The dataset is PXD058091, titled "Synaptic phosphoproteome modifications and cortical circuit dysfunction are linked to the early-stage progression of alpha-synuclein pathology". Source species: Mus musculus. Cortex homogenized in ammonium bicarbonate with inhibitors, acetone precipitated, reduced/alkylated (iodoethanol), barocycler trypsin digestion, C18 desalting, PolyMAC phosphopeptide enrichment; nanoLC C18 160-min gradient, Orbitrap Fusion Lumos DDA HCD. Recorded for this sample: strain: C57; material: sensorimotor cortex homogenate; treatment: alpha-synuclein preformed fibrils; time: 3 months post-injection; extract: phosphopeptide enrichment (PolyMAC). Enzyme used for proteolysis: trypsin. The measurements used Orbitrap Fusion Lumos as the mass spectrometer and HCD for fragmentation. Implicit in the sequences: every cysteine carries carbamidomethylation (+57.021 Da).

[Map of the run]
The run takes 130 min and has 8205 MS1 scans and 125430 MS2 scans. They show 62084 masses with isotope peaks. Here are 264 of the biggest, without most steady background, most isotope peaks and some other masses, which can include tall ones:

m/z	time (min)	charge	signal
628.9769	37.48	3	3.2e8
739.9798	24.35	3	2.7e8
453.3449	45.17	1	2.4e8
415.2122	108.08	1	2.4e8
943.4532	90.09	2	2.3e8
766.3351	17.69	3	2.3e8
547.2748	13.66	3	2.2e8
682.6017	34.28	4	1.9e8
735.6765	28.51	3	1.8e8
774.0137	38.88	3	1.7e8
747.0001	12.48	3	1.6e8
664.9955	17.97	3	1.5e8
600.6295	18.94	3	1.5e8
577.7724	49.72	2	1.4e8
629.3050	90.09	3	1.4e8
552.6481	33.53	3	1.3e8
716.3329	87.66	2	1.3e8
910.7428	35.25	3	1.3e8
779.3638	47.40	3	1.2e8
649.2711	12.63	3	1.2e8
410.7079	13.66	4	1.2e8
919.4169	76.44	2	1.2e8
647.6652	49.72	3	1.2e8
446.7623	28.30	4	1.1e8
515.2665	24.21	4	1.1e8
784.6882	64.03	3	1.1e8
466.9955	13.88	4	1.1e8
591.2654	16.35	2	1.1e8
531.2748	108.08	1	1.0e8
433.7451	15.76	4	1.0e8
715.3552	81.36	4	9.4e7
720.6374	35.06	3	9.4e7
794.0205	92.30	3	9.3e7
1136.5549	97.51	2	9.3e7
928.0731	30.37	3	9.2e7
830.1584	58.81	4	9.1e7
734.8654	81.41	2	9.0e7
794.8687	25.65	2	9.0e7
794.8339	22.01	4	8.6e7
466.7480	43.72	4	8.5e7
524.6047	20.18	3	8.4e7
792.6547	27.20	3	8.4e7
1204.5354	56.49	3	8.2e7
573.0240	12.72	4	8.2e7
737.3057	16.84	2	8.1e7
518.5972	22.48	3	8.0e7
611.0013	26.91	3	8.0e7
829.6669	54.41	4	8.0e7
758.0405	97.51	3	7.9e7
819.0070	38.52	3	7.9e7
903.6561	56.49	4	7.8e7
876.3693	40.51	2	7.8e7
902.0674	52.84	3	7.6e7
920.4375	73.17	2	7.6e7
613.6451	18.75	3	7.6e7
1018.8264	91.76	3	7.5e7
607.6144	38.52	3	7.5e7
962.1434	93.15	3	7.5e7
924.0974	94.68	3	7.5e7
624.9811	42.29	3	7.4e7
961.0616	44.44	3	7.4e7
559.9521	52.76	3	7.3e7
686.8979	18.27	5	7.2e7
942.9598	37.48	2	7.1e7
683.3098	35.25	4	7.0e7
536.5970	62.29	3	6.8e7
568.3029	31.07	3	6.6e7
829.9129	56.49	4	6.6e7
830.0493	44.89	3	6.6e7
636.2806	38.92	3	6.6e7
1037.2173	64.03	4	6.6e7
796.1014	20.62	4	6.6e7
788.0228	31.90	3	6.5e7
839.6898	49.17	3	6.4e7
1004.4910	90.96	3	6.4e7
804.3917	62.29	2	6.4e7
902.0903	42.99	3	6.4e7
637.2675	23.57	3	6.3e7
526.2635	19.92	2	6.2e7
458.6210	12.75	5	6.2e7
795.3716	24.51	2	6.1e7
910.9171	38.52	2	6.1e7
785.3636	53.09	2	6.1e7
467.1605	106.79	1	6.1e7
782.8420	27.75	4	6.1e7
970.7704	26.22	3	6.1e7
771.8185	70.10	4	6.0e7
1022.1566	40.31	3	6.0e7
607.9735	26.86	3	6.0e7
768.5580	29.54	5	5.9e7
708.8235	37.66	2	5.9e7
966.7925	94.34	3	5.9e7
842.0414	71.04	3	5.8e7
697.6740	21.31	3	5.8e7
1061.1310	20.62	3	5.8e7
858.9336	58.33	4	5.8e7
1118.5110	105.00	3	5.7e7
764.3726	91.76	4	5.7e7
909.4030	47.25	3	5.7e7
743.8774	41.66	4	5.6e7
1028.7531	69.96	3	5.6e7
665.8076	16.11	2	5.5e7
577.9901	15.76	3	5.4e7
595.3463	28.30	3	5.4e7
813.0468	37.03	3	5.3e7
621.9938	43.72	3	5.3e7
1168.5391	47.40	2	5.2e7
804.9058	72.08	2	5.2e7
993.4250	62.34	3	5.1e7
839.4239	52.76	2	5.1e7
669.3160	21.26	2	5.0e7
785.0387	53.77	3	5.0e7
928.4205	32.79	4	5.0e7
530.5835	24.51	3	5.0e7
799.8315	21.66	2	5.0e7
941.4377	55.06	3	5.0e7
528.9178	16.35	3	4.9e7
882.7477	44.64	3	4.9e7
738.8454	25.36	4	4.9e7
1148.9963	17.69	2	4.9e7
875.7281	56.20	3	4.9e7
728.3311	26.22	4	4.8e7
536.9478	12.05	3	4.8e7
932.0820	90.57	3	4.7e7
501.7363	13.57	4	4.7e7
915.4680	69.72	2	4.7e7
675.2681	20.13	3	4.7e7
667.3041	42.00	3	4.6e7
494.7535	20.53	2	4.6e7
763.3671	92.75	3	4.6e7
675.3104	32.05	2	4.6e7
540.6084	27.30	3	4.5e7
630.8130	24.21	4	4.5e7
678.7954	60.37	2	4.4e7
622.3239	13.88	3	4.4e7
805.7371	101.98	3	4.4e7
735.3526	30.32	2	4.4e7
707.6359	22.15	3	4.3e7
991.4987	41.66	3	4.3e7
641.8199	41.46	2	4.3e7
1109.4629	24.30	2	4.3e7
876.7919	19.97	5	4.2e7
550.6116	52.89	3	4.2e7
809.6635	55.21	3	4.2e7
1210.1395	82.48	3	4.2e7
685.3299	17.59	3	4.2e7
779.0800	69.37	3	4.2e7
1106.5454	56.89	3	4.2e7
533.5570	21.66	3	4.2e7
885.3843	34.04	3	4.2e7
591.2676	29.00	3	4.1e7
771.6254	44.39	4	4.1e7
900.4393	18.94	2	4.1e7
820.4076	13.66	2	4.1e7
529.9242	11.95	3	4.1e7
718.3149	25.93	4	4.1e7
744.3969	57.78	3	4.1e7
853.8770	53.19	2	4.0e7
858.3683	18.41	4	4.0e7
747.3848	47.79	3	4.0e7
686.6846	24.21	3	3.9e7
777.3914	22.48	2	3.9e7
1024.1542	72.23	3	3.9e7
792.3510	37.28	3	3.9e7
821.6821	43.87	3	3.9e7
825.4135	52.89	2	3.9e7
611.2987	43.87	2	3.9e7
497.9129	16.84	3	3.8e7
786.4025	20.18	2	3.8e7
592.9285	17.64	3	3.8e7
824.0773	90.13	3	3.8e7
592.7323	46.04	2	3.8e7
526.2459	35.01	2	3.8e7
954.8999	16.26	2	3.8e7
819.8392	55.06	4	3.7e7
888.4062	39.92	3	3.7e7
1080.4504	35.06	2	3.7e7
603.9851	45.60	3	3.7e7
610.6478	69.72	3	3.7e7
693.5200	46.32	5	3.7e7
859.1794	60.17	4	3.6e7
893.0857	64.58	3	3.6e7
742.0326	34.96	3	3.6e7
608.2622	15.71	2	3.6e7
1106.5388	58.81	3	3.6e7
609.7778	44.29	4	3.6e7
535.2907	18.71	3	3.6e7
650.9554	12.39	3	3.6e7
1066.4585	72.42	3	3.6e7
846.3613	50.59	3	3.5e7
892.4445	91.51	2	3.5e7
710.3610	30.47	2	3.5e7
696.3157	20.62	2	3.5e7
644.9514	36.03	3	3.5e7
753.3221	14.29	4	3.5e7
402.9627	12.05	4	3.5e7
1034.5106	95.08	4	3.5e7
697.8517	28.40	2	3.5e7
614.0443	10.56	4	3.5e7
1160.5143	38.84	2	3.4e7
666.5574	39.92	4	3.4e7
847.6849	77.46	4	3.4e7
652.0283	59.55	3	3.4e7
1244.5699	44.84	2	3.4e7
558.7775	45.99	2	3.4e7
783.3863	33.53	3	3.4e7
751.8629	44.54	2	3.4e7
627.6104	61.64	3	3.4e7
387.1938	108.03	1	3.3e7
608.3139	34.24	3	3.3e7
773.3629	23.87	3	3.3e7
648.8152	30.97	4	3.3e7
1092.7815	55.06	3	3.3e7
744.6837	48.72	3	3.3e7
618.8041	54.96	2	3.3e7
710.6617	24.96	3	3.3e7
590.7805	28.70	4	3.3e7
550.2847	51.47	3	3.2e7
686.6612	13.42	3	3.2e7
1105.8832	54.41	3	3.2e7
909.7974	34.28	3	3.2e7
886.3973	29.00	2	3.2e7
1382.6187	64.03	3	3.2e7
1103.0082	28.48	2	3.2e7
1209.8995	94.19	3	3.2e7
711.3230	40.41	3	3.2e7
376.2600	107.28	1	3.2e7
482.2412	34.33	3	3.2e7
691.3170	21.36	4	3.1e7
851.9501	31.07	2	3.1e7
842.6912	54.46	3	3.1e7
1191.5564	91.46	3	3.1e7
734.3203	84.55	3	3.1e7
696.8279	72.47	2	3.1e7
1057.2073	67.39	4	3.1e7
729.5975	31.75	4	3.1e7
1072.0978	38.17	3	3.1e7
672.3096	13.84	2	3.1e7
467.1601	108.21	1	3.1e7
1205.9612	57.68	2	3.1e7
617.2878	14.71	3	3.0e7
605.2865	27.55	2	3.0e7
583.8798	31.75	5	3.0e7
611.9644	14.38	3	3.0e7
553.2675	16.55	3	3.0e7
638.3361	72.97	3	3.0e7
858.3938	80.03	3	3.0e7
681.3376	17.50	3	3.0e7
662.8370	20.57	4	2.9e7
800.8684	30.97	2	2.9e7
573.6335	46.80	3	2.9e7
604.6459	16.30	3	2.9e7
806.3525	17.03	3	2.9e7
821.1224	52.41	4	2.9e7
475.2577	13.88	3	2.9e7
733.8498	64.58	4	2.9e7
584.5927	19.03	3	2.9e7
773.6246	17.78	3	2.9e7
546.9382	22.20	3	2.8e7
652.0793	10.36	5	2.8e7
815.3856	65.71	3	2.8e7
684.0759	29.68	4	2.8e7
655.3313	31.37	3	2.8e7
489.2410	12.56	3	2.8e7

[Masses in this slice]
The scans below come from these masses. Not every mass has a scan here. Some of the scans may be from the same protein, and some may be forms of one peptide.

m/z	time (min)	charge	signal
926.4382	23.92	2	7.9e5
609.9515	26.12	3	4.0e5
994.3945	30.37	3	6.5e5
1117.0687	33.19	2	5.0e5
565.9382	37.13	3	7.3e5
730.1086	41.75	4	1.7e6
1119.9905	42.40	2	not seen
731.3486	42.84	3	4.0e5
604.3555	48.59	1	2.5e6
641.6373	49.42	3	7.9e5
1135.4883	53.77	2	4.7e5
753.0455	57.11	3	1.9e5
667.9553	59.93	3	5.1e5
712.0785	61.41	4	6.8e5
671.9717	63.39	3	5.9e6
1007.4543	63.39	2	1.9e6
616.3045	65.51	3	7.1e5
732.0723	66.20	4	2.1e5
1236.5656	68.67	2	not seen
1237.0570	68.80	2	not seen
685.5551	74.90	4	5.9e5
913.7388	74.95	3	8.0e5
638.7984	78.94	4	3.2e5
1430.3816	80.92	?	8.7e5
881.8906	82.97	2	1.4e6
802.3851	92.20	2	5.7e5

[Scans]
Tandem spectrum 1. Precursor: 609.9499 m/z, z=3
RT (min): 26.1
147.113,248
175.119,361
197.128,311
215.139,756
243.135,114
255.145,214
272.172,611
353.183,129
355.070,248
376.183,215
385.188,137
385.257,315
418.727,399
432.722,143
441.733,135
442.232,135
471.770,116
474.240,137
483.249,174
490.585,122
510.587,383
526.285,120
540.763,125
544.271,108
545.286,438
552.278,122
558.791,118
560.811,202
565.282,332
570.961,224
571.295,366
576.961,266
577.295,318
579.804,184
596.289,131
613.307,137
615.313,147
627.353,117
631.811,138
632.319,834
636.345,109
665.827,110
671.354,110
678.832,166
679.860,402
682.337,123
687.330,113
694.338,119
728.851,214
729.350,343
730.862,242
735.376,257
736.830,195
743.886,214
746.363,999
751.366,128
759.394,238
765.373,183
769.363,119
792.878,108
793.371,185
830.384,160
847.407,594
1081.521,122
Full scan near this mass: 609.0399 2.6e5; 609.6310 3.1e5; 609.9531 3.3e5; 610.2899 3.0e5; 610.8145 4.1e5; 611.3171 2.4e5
Labelled peaks: y6 = 746.363, y5 = 632.319, y2 = 272.172, y7 = 847.407, y4 = 545.286, y1 = 175.119, b13-H3PO4++ = 729.350, prec-H3PO4+++ isotope = 577.295, y3 = 385.257, prec-H3PO4+++ = 576.961, y2-NH3 = 255.145, y7-NH3 = 830.384, b5 = 613.307, b7-H3PO4++ = 385.188, b8-H3PO4++ isotope = 442.232, b8-H3PO4++ = 441.733, b5-NH3 = 596.289, b6-H3PO4 = 682.337, b4 = 526.285, b7-H3PO4 = 769.363
Potential peptides:
- KLM[+15.9949]HSS[+79.9663]SLTNSCIPR via the M+1 peak (prob. 60%)
- KLM[+15.9949]HSSS[+79.9663]LTNSCIPR via the M+1 peak (prob. 25%)
- KLM[+15.9949]HS[+79.9663]SSLTNSCIPR via the M+1 peak (prob. 10%)

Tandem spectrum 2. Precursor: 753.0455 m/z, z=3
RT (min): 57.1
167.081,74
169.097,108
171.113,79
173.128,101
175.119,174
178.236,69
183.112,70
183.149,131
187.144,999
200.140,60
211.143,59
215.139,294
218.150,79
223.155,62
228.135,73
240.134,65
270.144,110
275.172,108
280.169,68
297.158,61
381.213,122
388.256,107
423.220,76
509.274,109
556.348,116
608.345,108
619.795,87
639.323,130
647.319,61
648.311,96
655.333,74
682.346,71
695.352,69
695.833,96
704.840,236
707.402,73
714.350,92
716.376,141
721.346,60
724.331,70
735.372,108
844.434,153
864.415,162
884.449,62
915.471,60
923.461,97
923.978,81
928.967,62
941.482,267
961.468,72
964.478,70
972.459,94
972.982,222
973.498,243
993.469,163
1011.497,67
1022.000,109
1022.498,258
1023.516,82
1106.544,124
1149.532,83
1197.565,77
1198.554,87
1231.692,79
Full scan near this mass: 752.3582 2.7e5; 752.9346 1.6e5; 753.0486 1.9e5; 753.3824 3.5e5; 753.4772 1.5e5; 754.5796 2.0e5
Labelled peaks: a2 = 187.144, b2 = 215.139, y18++ isotope = 1022.498, y3 = 381.213, y18++ = 1022.000, y4 = 509.274, y5 = 608.345, y17-H3PO4++ = 923.461, y17++ = 972.459, y11 = 1231.692, y2 = 218.150, y6 = 707.402, b18-H2O++ = 1011.497, y16++ = 928.967, y2-H2O = 200.140
Potential peptides:
- TIVSNSRTS[+79.9663]PLNAEVVQYAK (prob. 70%)
- TIVS[+79.9663]NSRTSPLNAEVVQYAK (prob. 5%)
- TIVSNSRT[+79.9663]SPLNAEVVQYAK (prob. 5%)
- TIVSNS[+79.9663]RTSPLNAEVVQYAK (prob. 5%)

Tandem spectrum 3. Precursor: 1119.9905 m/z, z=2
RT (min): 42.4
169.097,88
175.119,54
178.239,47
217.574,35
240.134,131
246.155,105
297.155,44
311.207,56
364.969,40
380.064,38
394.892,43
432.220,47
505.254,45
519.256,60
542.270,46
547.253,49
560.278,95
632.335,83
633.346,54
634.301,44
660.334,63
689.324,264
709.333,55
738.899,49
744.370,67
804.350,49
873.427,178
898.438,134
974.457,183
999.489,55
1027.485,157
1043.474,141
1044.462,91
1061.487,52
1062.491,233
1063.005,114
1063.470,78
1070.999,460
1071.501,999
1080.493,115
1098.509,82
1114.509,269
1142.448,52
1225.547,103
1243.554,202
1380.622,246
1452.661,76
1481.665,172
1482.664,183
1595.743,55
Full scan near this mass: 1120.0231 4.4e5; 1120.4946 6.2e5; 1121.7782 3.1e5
Labelled peaks: prec-H3PO4++ isotope = 1071.501, prec-H3PO4++ = 1070.999, y11-H3PO4 = 1114.509, y6 = 689.324, y13-H3PO4 = 1380.622, y12-H3PO4 = 1243.554, y14-H3PO4 isotope = 1482.664, y9 = 974.457, y14-H3PO4 = 1481.665, b9 = 1027.485, y10-H3PO4 = 1043.474, b8 = 898.438, b2 = 240.134, y2 = 246.155, y5 = 560.278, b10 = 1098.509, b14-H3PO4 = 1452.661, b6 = 660.334, a5 = 519.256, a9 = 999.489, y1 = 175.119, b5 = 547.253, y7 = 804.350, y4 = 432.220, y5-H2O = 542.270, b3 = 297.155
Potential peptides:
- [-17.0265]-QKGSYLTHEAS[+79.9663]GLDEQGEAR (prob. 99%)

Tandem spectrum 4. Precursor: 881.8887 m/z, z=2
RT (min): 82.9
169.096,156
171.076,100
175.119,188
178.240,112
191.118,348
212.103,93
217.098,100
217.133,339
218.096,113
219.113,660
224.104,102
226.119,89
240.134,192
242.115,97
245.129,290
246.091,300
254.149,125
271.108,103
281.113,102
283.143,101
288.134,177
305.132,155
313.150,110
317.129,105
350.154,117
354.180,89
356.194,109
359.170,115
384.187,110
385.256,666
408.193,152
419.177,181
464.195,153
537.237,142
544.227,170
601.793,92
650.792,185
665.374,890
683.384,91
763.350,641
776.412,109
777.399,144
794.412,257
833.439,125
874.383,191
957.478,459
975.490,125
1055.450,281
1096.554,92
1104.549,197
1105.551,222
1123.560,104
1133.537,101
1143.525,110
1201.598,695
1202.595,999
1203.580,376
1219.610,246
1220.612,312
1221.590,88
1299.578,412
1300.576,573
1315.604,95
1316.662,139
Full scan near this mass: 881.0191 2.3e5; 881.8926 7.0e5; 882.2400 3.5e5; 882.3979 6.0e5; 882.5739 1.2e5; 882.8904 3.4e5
Labelled peaks: y10-H3PO4 isotope = 1202.595, y6-H3PO4 = 665.374, y10-H3PO4 = 1201.598, y3 = 385.256, b2 = 219.113, y6 = 763.350, y10 isotope = 1300.576, y8-H3PO4 = 957.478, y10 = 1299.578, a2 = 191.118, internal-PF-CO = 217.133, internal-MN = 246.091, internal-PF = 245.129, y8 = 1055.450, y7-H3PO4 = 794.412, y9-H3PO4 isotope = 1105.551, y9-H3PO4 = 1104.549, y7-H2O = 874.383, y1 = 175.119, b5-NH3 = 544.227, b4 = 464.195, internal-PFY = 408.193, internal-PFYE = 537.237, b3 = 350.154, internal-NPF = 359.170, internal-MN-CO = 218.096, internal-AMN = 317.129, internal-NP = 212.103
Potential peptides:
- FAMNPFYEPNS[+79.9663]PIR (prob. 99%)

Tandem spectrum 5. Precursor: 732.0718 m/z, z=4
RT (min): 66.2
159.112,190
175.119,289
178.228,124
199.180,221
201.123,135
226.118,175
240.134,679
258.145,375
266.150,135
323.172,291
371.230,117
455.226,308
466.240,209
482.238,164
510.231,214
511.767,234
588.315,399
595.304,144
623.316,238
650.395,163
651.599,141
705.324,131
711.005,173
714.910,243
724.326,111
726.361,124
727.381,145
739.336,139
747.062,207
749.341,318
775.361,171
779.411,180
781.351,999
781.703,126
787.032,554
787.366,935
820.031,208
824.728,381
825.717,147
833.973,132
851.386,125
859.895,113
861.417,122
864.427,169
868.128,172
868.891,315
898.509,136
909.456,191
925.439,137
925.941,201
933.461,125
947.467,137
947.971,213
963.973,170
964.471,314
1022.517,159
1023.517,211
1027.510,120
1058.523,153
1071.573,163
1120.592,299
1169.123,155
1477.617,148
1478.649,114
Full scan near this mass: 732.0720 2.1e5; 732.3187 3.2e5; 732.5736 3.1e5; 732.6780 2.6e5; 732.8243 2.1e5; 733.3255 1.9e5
Labelled peaks: y7 = 781.351, b3-H2O = 240.134, b3 = 258.145, y8++ = 455.226, y1 = 175.119, y9++ = 511.767, y4 = 466.240, y9 = 1022.517, b4 = 371.230, y6 = 724.326
Potential peptides:
- GSIILDSGHLS[+79.9663]TAS[+79.9663]SSDDLKGEEGSFR (prob. 10%)
- GSIILDS[+79.9663]GHLSTAS[+79.9663]SSDDLKGEEGSFR (prob. 10%)
- GSIILDSGHLS[+79.9663]TASS[+79.9663]SDDLKGEEGSFR (prob. 5%)
- GSIILDS[+79.9663]GHLS[+79.9663]TASSSDDLKGEEGSFR (prob. 5%)

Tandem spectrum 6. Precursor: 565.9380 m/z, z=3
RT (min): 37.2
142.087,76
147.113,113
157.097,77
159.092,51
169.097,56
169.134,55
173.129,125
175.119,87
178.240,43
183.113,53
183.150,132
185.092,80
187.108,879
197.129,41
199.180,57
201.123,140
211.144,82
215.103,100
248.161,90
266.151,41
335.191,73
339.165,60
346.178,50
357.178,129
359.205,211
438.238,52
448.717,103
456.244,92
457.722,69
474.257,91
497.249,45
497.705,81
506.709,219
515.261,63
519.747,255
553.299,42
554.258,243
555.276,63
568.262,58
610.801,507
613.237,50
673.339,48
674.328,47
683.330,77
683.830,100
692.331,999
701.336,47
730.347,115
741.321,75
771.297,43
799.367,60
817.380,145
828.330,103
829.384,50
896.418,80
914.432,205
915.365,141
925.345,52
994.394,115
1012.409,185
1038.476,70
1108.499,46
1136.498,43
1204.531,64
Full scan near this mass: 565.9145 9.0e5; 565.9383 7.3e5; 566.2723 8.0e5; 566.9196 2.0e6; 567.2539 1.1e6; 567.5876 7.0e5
Labelled peaks: y10++ = 506.709, y3 = 359.205, y10-H3PO4 = 914.432, y10 = 1012.409, y9-H3PO4 = 817.380, y9 = 915.365, b2 = 201.123, b4-H2O = 357.178, a2 = 173.129, y10-H2O = 994.394, y8-H3PO4 = 730.347, y8 = 828.330, b5-H2O = 456.244, b5 = 474.257, y1 = 175.119, y10-H2O++ = 497.705, y10-H3PO4++ = 457.722, y12-H2O = 1204.531, y5-H3PO4 = 515.261, b2-H2O = 183.113, y5 = 613.237, y7-H3PO4 = 673.339, y7 = 771.297, b6-H2O = 553.299
Potential peptides:
- VTSSVPLPSGGTSS[+79.9663]PSR (prob. 70%)
- VTSSVPLPSGGTS[+79.9663]SPSR (prob. 25%)

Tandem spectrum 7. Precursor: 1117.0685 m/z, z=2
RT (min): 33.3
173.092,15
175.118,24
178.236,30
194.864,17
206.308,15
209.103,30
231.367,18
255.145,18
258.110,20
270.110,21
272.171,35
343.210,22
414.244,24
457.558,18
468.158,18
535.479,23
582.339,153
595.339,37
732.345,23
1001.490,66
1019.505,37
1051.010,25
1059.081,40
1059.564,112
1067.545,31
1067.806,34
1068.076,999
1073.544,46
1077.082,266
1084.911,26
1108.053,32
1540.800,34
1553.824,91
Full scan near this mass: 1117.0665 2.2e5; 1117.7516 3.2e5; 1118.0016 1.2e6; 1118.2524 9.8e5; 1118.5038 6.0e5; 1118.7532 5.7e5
Labelled peaks: prec-H3PO4++ = 1068.076, y6 = 582.339, b18-H3PO4 = 1553.824, b6 = 595.339, y2 = 272.171, y18-H3PO4 = 1540.800, prec-H2O++ = 1108.053, y4 = 414.244, y1 = 175.118, y3 = 343.210, y2-NH3 = 255.145
Potential peptides:
- RAPAAQPPAAAAPSAVGS[+79.9663]PAAAPR (prob. 75%)
- RAPAAQPPAAAAPS[+79.9663]AVGSPAAAPR (prob. 10%)

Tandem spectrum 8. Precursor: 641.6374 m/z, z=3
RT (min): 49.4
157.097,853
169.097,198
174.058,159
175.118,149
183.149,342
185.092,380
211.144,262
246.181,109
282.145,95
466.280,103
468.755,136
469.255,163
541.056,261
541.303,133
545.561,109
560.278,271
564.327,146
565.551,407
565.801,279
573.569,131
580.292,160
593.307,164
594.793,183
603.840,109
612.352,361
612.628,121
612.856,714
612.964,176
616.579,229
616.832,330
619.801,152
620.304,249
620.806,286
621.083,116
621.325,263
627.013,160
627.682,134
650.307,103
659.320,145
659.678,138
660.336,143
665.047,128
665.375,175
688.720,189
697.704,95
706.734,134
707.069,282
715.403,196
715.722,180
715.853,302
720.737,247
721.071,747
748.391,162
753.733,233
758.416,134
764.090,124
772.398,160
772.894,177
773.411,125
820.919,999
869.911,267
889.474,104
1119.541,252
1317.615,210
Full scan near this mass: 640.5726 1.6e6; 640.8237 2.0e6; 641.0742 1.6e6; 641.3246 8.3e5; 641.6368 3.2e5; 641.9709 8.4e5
Labelled peaks: y15-H3PO4++ = 820.919, a2 = 157.097, b2 = 185.092, y13-H3PO4++ = 715.853, y10++ = 560.278, y15++ = 869.911, y10 = 1119.541, y12-H3PO4 = 1317.615, y11-H3PO4++ = 594.793, y14-H3PO4++ isotope = 772.894, y16+++ isotope = 612.964, y14-H3PO4++ = 772.398, y16+++ = 612.628, y2 = 246.181, b3 = 282.145
Potential peptides:
- SPPLLES[+79.9663]PDASRESMVK (prob. 99%)

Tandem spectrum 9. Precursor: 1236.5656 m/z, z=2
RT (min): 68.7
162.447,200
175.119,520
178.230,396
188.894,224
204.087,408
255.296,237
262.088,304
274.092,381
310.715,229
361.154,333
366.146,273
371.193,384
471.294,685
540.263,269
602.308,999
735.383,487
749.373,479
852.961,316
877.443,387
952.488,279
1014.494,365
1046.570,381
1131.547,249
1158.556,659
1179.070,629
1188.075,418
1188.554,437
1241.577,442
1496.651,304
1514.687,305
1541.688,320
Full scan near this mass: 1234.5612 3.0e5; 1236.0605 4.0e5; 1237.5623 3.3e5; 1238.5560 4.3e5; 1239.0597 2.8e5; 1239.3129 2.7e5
Labelled peaks: y5 = 602.308, y10 = 1158.556, y1 = 175.119, y6 = 749.373, y11-H3PO4 = 1241.577, y7 = 877.443, y8 = 1014.494, b3 = 361.154
Potential peptides:
- SICTLQITDTT[+79.9663]GSHQFPAMQR (prob. 30%)
- SICTLQIT[+79.9663]DTTGSHQFPAMQR (prob. 20%)
- SICT[+79.9663]LQITDTTGSHQFPAMQR (prob. 15%)
- SICTLQITDT[+79.9663]TGSHQFPAMQR (prob. 15%)

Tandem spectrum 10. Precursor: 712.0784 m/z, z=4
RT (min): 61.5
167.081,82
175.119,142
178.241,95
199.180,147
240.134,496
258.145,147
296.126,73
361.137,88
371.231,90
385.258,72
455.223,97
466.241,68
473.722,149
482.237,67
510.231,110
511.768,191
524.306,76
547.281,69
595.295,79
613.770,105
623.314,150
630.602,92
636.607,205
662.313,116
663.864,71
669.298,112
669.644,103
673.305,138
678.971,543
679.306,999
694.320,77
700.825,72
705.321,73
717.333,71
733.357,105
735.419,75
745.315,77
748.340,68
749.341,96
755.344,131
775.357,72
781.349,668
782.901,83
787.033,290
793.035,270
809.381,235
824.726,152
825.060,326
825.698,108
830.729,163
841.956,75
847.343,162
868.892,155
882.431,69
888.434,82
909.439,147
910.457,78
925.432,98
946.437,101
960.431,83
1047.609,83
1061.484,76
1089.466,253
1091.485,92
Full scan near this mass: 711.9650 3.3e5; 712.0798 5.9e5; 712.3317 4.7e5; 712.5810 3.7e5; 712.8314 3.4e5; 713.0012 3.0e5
Labelled peaks: y7 = 781.349, b3-H2O = 240.134, y9++ = 511.768, b3 = 258.145, y8 = 909.439, y1 = 175.119, y23+++ = 825.698, y8++ = 455.223, b4 = 371.231, b21++ = 1061.484, y13-NH3++ = 705.321, y14-H3PO4++ = 748.340, y4 = 466.241
Potential peptides:
- GSIILDSGHLSTAS[+79.9663]SSDDLKGEEGSFR (prob. 30%)
- GSIILDSGHLSTASS[+79.9663]SDDLKGEEGSFR (prob. 25%)
- GSIILDSGHLSTASSS[+79.9663]DDLKGEEGSFR (prob. 20%)
- GSIILDSGHLS[+79.9663]TASSSDDLKGEEGSFR (prob. 5%)

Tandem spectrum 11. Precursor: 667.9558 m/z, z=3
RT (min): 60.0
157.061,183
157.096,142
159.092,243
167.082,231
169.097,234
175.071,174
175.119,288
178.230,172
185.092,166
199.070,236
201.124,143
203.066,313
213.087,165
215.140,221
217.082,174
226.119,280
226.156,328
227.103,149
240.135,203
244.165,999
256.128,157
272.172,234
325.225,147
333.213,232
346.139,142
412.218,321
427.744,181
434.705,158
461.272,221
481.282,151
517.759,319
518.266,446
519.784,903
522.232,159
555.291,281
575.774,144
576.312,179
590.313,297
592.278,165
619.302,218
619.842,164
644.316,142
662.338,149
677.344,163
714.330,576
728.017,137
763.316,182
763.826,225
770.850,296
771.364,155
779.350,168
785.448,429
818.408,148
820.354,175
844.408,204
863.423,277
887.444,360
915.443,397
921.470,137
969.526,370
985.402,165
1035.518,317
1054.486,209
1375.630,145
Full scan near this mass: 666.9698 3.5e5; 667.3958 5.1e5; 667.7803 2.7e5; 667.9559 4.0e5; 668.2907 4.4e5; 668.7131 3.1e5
Labelled peaks: y2 = 244.165, y12-H3PO4++ = 714.330, y2-H2O = 226.156, b2-H2O = 199.070, y14-H3PO4++ = 844.408, y12++ = 763.316, b2 = 217.082, y3-H3PO4++ = 157.096, b3-H2O = 346.139
Potential peptides:
- ESFLYRSDSDYDLS[+79.9663]PK (prob. 85%)

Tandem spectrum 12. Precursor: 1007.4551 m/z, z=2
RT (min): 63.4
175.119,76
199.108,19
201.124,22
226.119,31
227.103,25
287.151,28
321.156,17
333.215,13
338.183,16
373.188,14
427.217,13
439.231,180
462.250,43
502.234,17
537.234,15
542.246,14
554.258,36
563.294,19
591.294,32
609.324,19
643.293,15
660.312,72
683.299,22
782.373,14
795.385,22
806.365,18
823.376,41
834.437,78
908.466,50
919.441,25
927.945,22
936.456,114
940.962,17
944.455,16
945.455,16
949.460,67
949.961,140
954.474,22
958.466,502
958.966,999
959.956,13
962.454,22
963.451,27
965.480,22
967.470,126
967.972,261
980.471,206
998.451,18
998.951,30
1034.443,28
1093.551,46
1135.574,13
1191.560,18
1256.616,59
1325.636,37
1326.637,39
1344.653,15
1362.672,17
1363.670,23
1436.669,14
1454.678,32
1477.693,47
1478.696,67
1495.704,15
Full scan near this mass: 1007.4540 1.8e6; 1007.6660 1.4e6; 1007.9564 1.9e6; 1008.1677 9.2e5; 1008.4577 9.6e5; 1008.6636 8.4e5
Labelled peaks: prec-H3PO4++ isotope = 958.966, prec-H3PO4++ = 958.466, y8 = 980.471, y3 = 439.231, b8-H3PO4 = 936.456, y1 = 175.119, b6-H3PO4 = 660.312, b13-H3PO4 isotope = 1478.696, y10 = 1256.616, b13-H3PO4 = 1477.693, y9 = 1093.551, b4 = 462.250, b7-H3PO4 = 823.376, y11-H3PO4 isotope = 1326.637, y11-H3PO4 = 1325.636, y4 = 554.258, b5 = 591.294, y12-H3PO4 = 1454.678, prec-NH3++ = 998.951, b8 = 1034.443, y8-NH3 = 963.451, b12-H3PO4 isotope = 1363.670, y5 = 683.299, y8-H2O = 962.454, internal-TV = 201.124, a5 = 563.294, internal-PT = 199.108, prec-H2O++ = 998.451, b12-H3PO4 = 1362.672, y2-NH3 = 321.156, y2 = 338.183, internal-PTVEDT = 643.293, y4-NH3 = 537.234, y6 = 782.373, internal-PTVED = 542.246, internal-PTVE = 427.217
Potential peptides:
- GTFRES[+79.9663]YIPTVEDTYR (prob. 99%)

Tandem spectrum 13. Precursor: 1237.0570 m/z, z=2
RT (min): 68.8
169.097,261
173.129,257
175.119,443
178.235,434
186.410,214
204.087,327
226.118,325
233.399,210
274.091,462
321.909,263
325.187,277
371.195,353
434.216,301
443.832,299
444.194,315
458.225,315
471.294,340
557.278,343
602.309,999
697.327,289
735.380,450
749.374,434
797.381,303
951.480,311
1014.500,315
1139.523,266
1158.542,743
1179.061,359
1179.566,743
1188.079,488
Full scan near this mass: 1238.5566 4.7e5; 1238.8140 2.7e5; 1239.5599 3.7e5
Labelled peaks: y5 = 602.309, y10 = 1158.542, y1 = 175.119, y6 = 749.374, b5-H2O = 557.278, b4-H2O = 444.194, y8 = 1014.500, y3 = 434.216, a2 = 173.129
Potential peptides:
- SICTLQIT[+79.9663]DTTGSHQFPAMQR via the M+1 peak (prob. 30%)
- S[+79.9663]ICTLQITDTTGSHQFPAMQR via the M+1 peak (prob. 15%)
- SICTLQITDT[+79.9663]TGSHQFPAMQR via the M+1 peak (prob. 15%)
- SICTLQITDTT[+79.9663]GSHQFPAMQR via the M+1 peak (prob. 15%)

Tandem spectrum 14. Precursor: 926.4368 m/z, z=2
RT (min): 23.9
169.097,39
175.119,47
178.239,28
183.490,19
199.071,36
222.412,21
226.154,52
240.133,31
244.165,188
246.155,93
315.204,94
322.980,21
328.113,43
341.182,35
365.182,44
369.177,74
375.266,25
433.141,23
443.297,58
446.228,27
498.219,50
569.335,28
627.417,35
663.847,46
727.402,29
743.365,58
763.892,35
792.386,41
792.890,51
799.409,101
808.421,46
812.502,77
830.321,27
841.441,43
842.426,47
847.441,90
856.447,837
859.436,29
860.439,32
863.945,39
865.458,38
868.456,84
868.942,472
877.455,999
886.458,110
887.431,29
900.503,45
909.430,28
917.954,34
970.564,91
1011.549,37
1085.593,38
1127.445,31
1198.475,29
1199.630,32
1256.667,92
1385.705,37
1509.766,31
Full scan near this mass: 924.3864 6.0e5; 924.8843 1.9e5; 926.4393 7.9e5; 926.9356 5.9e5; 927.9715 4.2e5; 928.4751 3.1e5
Labelled peaks: prec-H3PO4++ = 877.455, y2 = 244.165, y3 = 315.204, y14 = 1256.667, y11 = 970.564, y9 = 812.502, b4-H3PO4 = 369.177, y4 = 443.297, y2-H2O = 226.154, y17-H3PO4++ isotope = 792.890, b5-H3PO4 = 498.219, y17-H3PO4++ = 792.386, y12 = 1085.593, y15 = 1385.705, y6 = 627.417, y13 = 1199.630, b3-H3PO4 = 240.133, b13-H3PO4 = 1127.445, b14-H3PO4 = 1198.475
Potential peptides:
- AVS[+79.9663]EEGNDSAGGAALKAPK (prob. 90%)

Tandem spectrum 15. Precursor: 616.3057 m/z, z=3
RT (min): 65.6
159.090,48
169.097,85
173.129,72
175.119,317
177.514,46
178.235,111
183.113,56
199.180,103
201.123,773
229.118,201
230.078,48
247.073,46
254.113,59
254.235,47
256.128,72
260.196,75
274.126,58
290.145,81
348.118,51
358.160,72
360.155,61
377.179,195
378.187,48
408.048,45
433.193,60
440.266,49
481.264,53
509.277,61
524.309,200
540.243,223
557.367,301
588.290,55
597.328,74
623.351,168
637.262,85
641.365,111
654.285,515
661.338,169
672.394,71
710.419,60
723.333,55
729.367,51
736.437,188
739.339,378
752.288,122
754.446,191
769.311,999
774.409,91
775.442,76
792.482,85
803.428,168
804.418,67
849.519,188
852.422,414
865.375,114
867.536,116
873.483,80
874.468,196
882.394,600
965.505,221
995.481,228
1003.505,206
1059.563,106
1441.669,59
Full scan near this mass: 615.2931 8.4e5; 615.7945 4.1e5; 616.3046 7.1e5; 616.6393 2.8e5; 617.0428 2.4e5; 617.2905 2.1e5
Labelled peaks: y6 = 769.311, internal-VT = 201.123, y7 = 882.394, y5 = 654.285, b8 = 852.422, b7 = 739.339, y1 = 175.119, y8 = 995.481, y4 = 540.243, b9 = 965.505, y3 = 377.179, b8-H3PO4 = 754.446, y6-NH3 = 752.288, b9-H3PO4 = 867.536, y7-NH3 = 865.375, b7-H3PO4 = 641.365, y5-NH3 = 637.262, y2 = 290.145, internal-VT-CO = 173.129, y3-NH3 = 360.155, y7-NH3++ = 433.193, internal-VT-H2O = 183.113, internal-DN = 230.078
Potential peptides:
- KVTSS[+79.9663]GVLLLDNYSDR (prob. 40%)
- KVTS[+79.9663]SGVLLLDNYSDR (prob. 40%)
- KVT[+79.9663]SSGVLLLDNYSDR (prob. 20%)
Probable second peptide in the scan: DIEAMDPSILK (2+, m/z 616.32): b2 = 229.118, y2 = 260.196, b3 = 358.160, y5 = 557.367, y6 = 672.394, y7 = 803.428, y8 = 874.468, y9 = 1003.505

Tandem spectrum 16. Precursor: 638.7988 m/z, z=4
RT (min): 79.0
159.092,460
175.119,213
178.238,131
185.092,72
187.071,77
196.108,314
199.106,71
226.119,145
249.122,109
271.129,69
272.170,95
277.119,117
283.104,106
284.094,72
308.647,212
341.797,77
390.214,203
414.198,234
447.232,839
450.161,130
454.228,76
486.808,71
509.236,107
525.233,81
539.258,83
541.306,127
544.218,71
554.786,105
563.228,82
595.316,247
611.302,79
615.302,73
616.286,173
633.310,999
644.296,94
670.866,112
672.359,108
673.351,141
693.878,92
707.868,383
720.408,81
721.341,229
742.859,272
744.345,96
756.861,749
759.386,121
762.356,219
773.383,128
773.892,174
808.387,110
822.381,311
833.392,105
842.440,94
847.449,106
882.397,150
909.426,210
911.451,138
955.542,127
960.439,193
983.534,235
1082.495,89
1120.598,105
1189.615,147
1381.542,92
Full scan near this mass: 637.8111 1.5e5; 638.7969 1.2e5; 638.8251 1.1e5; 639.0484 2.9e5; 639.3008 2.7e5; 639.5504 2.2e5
Labelled peaks: y5 = 633.310, y4 = 447.232, b15++ = 756.861, W immonium = 159.092, b15-H3PO4++ = 707.868, b16++ = 822.381, b12-H3PO4++ = 595.316, b10 = 983.534, b14++ = 721.341, y6 = 762.356, y1 = 175.119, y5-NH3++ = 308.647, y7 = 909.426, y3 = 390.214, b18++ = 960.439, y5-NH3 = 616.286, y15-H2O++ = 882.397, b12-H3PO4 = 1189.615, internal-PAG = 226.119, b18-H3PO4++ = 911.451, b16-H3PO4++ = 773.383, a10 = 955.542, internal-FE = 277.119, internal-FE-CO = 249.122, b14-H3PO4++ = 672.359, b11 = 1120.598, y6-H2O = 744.345, b12++ = 644.296, y5-H2O = 615.302
Potential peptides:
- NFRPAGGAVLHS[+79.9663]PGAMFEWGSQR (prob. 99%)

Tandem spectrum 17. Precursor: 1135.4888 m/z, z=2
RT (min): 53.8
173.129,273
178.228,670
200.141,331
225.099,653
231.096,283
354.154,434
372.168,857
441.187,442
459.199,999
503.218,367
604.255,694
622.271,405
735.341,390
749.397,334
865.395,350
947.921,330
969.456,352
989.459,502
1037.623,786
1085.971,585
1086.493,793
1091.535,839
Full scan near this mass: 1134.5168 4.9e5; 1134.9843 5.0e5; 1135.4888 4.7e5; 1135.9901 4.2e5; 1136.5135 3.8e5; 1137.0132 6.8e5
Labelled peaks: b4 = 459.199, b3 = 372.168, b5-H2O = 604.255, internal-SH = 225.099, prec-H3PO4++ = 1085.971, b4-H2O = 441.187, b3-H2O = 354.154, b5 = 622.271, b6 = 735.341, y7 = 749.397, internal-AK = 200.141, internal-TE = 231.096
Potential peptides:
- FSHSYLS[+79.9663]DSDTEAKLTETSA via the M+1 peak (prob. 55%)
- FSHSYLSDS[+79.9663]DTEAKLTETSA via the M+1 peak (prob. 15%)
- FSHSYLSDSDT[+79.9663]EAKLTETSA via the M+1 peak (prob. 15%)

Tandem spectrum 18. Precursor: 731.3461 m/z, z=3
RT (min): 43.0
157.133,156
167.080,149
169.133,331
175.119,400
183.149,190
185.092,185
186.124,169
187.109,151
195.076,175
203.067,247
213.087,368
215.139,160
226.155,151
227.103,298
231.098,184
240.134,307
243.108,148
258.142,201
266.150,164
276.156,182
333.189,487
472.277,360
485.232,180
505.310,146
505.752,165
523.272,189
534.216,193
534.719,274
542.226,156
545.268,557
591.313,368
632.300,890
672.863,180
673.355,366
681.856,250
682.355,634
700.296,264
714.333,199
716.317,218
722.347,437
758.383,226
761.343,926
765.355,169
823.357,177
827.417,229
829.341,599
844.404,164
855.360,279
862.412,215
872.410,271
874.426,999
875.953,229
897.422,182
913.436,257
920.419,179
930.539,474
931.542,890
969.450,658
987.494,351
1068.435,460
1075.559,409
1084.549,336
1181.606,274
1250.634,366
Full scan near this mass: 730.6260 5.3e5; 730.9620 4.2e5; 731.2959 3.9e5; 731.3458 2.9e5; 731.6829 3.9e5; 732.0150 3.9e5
Labelled peaks: y8 = 874.426, y7 = 761.343, y6 = 632.300, y5 = 545.268, y3 = 333.189, y1 = 175.119, y11++ = 591.313, y12-H3PO4 = 1250.634, y9 = 987.494, y10 = 1084.549, y11 = 1181.606, b9-H3PO4 = 913.436, b2 = 203.067, b7 = 716.317, b10-H3PO4++ = 505.752, b8 = 844.404
Potential peptides:
- SDSQQAVKS[+79.9663]PPLLESPDASR (prob. 90%)
- SDS[+79.9663]QQAVKSPPLLESPDASR (prob. 5%)

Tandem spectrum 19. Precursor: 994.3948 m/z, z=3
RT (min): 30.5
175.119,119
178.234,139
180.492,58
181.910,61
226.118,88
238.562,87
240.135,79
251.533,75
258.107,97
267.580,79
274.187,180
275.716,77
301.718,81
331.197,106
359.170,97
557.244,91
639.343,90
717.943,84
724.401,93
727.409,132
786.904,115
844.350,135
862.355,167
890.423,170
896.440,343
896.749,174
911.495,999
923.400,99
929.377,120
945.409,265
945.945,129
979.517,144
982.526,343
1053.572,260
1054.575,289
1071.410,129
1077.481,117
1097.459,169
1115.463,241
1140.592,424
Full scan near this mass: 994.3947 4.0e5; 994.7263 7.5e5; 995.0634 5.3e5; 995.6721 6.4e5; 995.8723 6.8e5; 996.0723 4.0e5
Labelled peaks: y8 = 911.495, y11 = 1140.592, y9 = 982.526, y10 isotope = 1054.575, y10 = 1053.572, y2 = 274.187, b8 = 862.355, b8-H2O = 844.350, y6 = 727.409, y1 = 175.119, y15-H3PO4++ = 786.904, b3 = 359.170, y12++ = 639.343, internal-PQ = 226.118, internal-AAP = 240.135
Potential peptides:
- SRDESASETS[+79.9663]T[+79.9663]PS[+79.9663]EHSAAPSPQVEVR (prob. 20%)
- SRDESASET[+79.9663]ST[+79.9663]PS[+79.9663]EHSAAPSPQVEVR (prob. 15%)
- SRDESASET[+79.9663]S[+79.9663]T[+79.9663]PSEHSAAPSPQVEVR (prob. 5%)
- SRDES[+79.9663]ASETST[+79.9663]PS[+79.9663]EHSAAPSPQVEVR (prob. 5%)

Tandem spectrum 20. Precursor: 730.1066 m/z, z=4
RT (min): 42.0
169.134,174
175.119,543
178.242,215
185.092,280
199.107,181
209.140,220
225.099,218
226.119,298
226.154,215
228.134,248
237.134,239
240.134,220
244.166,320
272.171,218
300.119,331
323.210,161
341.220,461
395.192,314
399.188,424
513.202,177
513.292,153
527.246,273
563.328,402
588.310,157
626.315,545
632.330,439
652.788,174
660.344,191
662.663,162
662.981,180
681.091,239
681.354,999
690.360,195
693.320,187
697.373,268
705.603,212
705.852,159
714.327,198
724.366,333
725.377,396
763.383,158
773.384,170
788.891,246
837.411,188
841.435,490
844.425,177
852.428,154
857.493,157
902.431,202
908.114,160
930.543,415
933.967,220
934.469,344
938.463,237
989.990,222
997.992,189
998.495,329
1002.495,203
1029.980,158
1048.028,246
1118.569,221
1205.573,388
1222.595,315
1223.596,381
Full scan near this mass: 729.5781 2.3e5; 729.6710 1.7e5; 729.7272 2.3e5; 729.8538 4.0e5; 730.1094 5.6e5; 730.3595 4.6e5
Labelled peaks: b6 = 626.315, y1 = 175.119, b4 = 399.188, y4 = 563.328, b7 = 725.377, y10-H3PO4 = 1205.573, y15-H3PO4++ isotope = 934.469, y16-H3PO4++ isotope = 998.495, y15-H3PO4++ = 933.967, y16-H3PO4++ = 997.992, a2 = 169.134, y14-H3PO4++ = 852.428
Potential peptides:
- VPSDVQVVQYQELKPDHSHS[+79.9663]PYKR via the M+1 peak (prob. 60%)
- VPSDVQVVQYQELKPDHS[+79.9663]HSPYKR via the M+1 peak (prob. 20%)

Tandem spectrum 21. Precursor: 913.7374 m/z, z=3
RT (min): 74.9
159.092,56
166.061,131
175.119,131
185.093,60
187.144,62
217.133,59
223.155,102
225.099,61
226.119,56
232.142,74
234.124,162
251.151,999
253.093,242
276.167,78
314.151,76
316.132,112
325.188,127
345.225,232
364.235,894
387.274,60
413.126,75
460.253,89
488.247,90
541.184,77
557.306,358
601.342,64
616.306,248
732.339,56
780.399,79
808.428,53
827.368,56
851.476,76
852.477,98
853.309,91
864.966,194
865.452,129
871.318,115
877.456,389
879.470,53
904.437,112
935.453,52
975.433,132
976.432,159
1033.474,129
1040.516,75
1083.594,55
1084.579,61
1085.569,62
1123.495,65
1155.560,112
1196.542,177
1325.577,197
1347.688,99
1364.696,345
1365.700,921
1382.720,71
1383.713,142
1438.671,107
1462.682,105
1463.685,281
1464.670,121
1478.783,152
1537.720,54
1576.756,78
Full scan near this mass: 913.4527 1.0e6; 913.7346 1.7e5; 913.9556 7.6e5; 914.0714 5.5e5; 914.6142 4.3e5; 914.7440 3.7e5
Labelled peaks: y5 = 616.306, b2 = 253.093, y10 = 1325.577, y9 = 1196.542, y1 = 175.119, y8 = 1033.474, b7 = 871.318, y7 = 904.437, y11 = 1438.671, b7-H2O = 853.309, y2 = 276.167, b4 = 541.184, b3 = 413.126, a2 = 225.099, W immonium = 159.092, y12 = 1537.720
Potential peptides:
- DHCQWGSPFSVIEYECKPNETR (prob. 99%)

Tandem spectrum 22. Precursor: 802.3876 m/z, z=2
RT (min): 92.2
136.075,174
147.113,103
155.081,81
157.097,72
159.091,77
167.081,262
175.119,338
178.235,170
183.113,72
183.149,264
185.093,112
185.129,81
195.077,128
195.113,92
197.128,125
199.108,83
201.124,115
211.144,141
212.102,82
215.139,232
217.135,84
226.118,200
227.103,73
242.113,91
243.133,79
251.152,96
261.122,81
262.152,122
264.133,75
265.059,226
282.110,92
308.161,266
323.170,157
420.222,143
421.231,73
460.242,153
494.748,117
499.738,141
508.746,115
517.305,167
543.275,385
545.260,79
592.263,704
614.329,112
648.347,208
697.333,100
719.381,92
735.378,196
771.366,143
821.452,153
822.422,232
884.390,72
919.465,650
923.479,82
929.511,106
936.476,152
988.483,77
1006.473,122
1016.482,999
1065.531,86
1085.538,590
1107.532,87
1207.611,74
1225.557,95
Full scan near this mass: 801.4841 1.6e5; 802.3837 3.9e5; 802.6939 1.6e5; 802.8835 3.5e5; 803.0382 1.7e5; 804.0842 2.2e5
Labelled peaks: y11++ = 592.263, y9 = 919.465, y11-H3PO4 = 1085.538, y11-H3PO4++ = 543.275, y1 = 175.119, b3 = 308.161, y8 = 822.422, y6 = 648.347, y7 = 735.378, y5 = 517.305, y9++ = 460.242, y10-H3PO4++ = 494.748, y13++ = 697.333, y10-H3PO4 = 988.483, a2 = 183.113
Potential peptides:
- [-17.0265]-QVPLPS[+79.9663]PSSMSAALR (prob. 90%)

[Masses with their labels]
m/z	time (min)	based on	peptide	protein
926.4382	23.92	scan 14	AVS[+79.9663]EEGNDSAGGAALKAPK	Pde4d
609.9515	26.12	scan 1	KLM[+15.9949]HSS[+79.9663]SLTNSCIPR via the M+1 peak (site uncertain)	Pde4d
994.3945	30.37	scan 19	SRDESASETS[+79.9663]T[+79.9663]PS[+79.9663]EHSAAPSPQVEVR (only a guess)	Myo18a, if the peptide is right
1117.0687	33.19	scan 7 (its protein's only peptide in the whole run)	RAPAAQPPAAAAPSAVGS[+79.9663]PAAAPR (site uncertain)	Chchd2 (rests on one peptide)
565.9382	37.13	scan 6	VTSSVPLPSGGTSS[+79.9663]PSR (site uncertain)	Snx17
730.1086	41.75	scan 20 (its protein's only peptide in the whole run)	VPSDVQVVQYQELKPDHSHS[+79.9663]PYKR via the M+1 peak (site uncertain)	Mctp1 (rests on one peptide)
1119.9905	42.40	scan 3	[-17.0265]-QKGSYLTHEAS[+79.9663]GLDEQGEAR	Cadm4
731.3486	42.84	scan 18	SDSQQAVKS[+79.9663]PPLLESPDASR (site uncertain)	Snx17
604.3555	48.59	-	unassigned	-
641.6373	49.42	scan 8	SPPLLES[+79.9663]PDASRESMVK	Snx17
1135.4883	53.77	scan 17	FSHSYLS[+79.9663]DSDTEAKLTETSA via the M+1 peak (site uncertain)	Myo18a
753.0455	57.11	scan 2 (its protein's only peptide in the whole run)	TIVSNSRTS[+79.9663]PLNAEVVQYAK (site uncertain)	Fbxl4 (rests on one peptide)
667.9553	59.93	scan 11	ESFLYRSDSDYDLS[+79.9663]PK	Pde4d
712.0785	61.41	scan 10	GSIILDSGHLSTAS[+79.9663]SSDDLKGEEGSFR (only a guess)	Myo18a, if the peptide is right
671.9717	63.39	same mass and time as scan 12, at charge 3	GTFRES[+79.9663]YIPTVEDTYR	Diras2
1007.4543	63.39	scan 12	GTFRES[+79.9663]YIPTVEDTYR	Diras2
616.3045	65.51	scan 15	KVTSS[+79.9663]GVLLLDNYSDR (site uncertain)	Pde4d (or a close relative)
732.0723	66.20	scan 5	GSIILDSGHLS[+79.9663]TAS[+79.9663]SSDDLKGEEGSFR (only a guess)	Myo18a, if the peptide is right
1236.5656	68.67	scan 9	SICTLQITDTT[+79.9663]GSHQFPAMQR (only a guess)	Diras2, if the peptide is right
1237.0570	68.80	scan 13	SICTLQIT[+79.9663]DTTGSHQFPAMQR via the M+1 peak (only a guess)	Diras2, if the peptide is right
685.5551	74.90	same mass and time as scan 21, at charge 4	DHCQWGSPFSVIEYECKPNETR	Cnrip1
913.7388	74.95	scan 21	DHCQWGSPFSVIEYECKPNETR	Cnrip1
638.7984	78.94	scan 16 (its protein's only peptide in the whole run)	NFRPAGGAVLHS[+79.9663]PGAMFEWGSQR	Rogdi (rests on one peptide)
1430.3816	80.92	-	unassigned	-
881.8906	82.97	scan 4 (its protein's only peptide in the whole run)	FAMNPFYEPNS[+79.9663]PIR	Trappc2 (rests on one peptide)
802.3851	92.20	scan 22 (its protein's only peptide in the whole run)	[-17.0265]-QVPLPS[+79.9663]PSSMSAALR	Doc2a (rests on one peptide)

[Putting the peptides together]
- Scans 1, 11, 14 and 15: 4 peptides of Phosphodiesterase (Pde4d, E9PVU7). These scans cover residues 12-30, 184-199, 364-378 and 588-603 of its 803 residues. 1 of the peptides could also come from a close relative.
- Scans 6, 8 and 18: 3 peptides of Sorting nexin-17 (Snx17, Q8BVL3). These scans cover residues 323-339 and 407-431 of its 470 residues.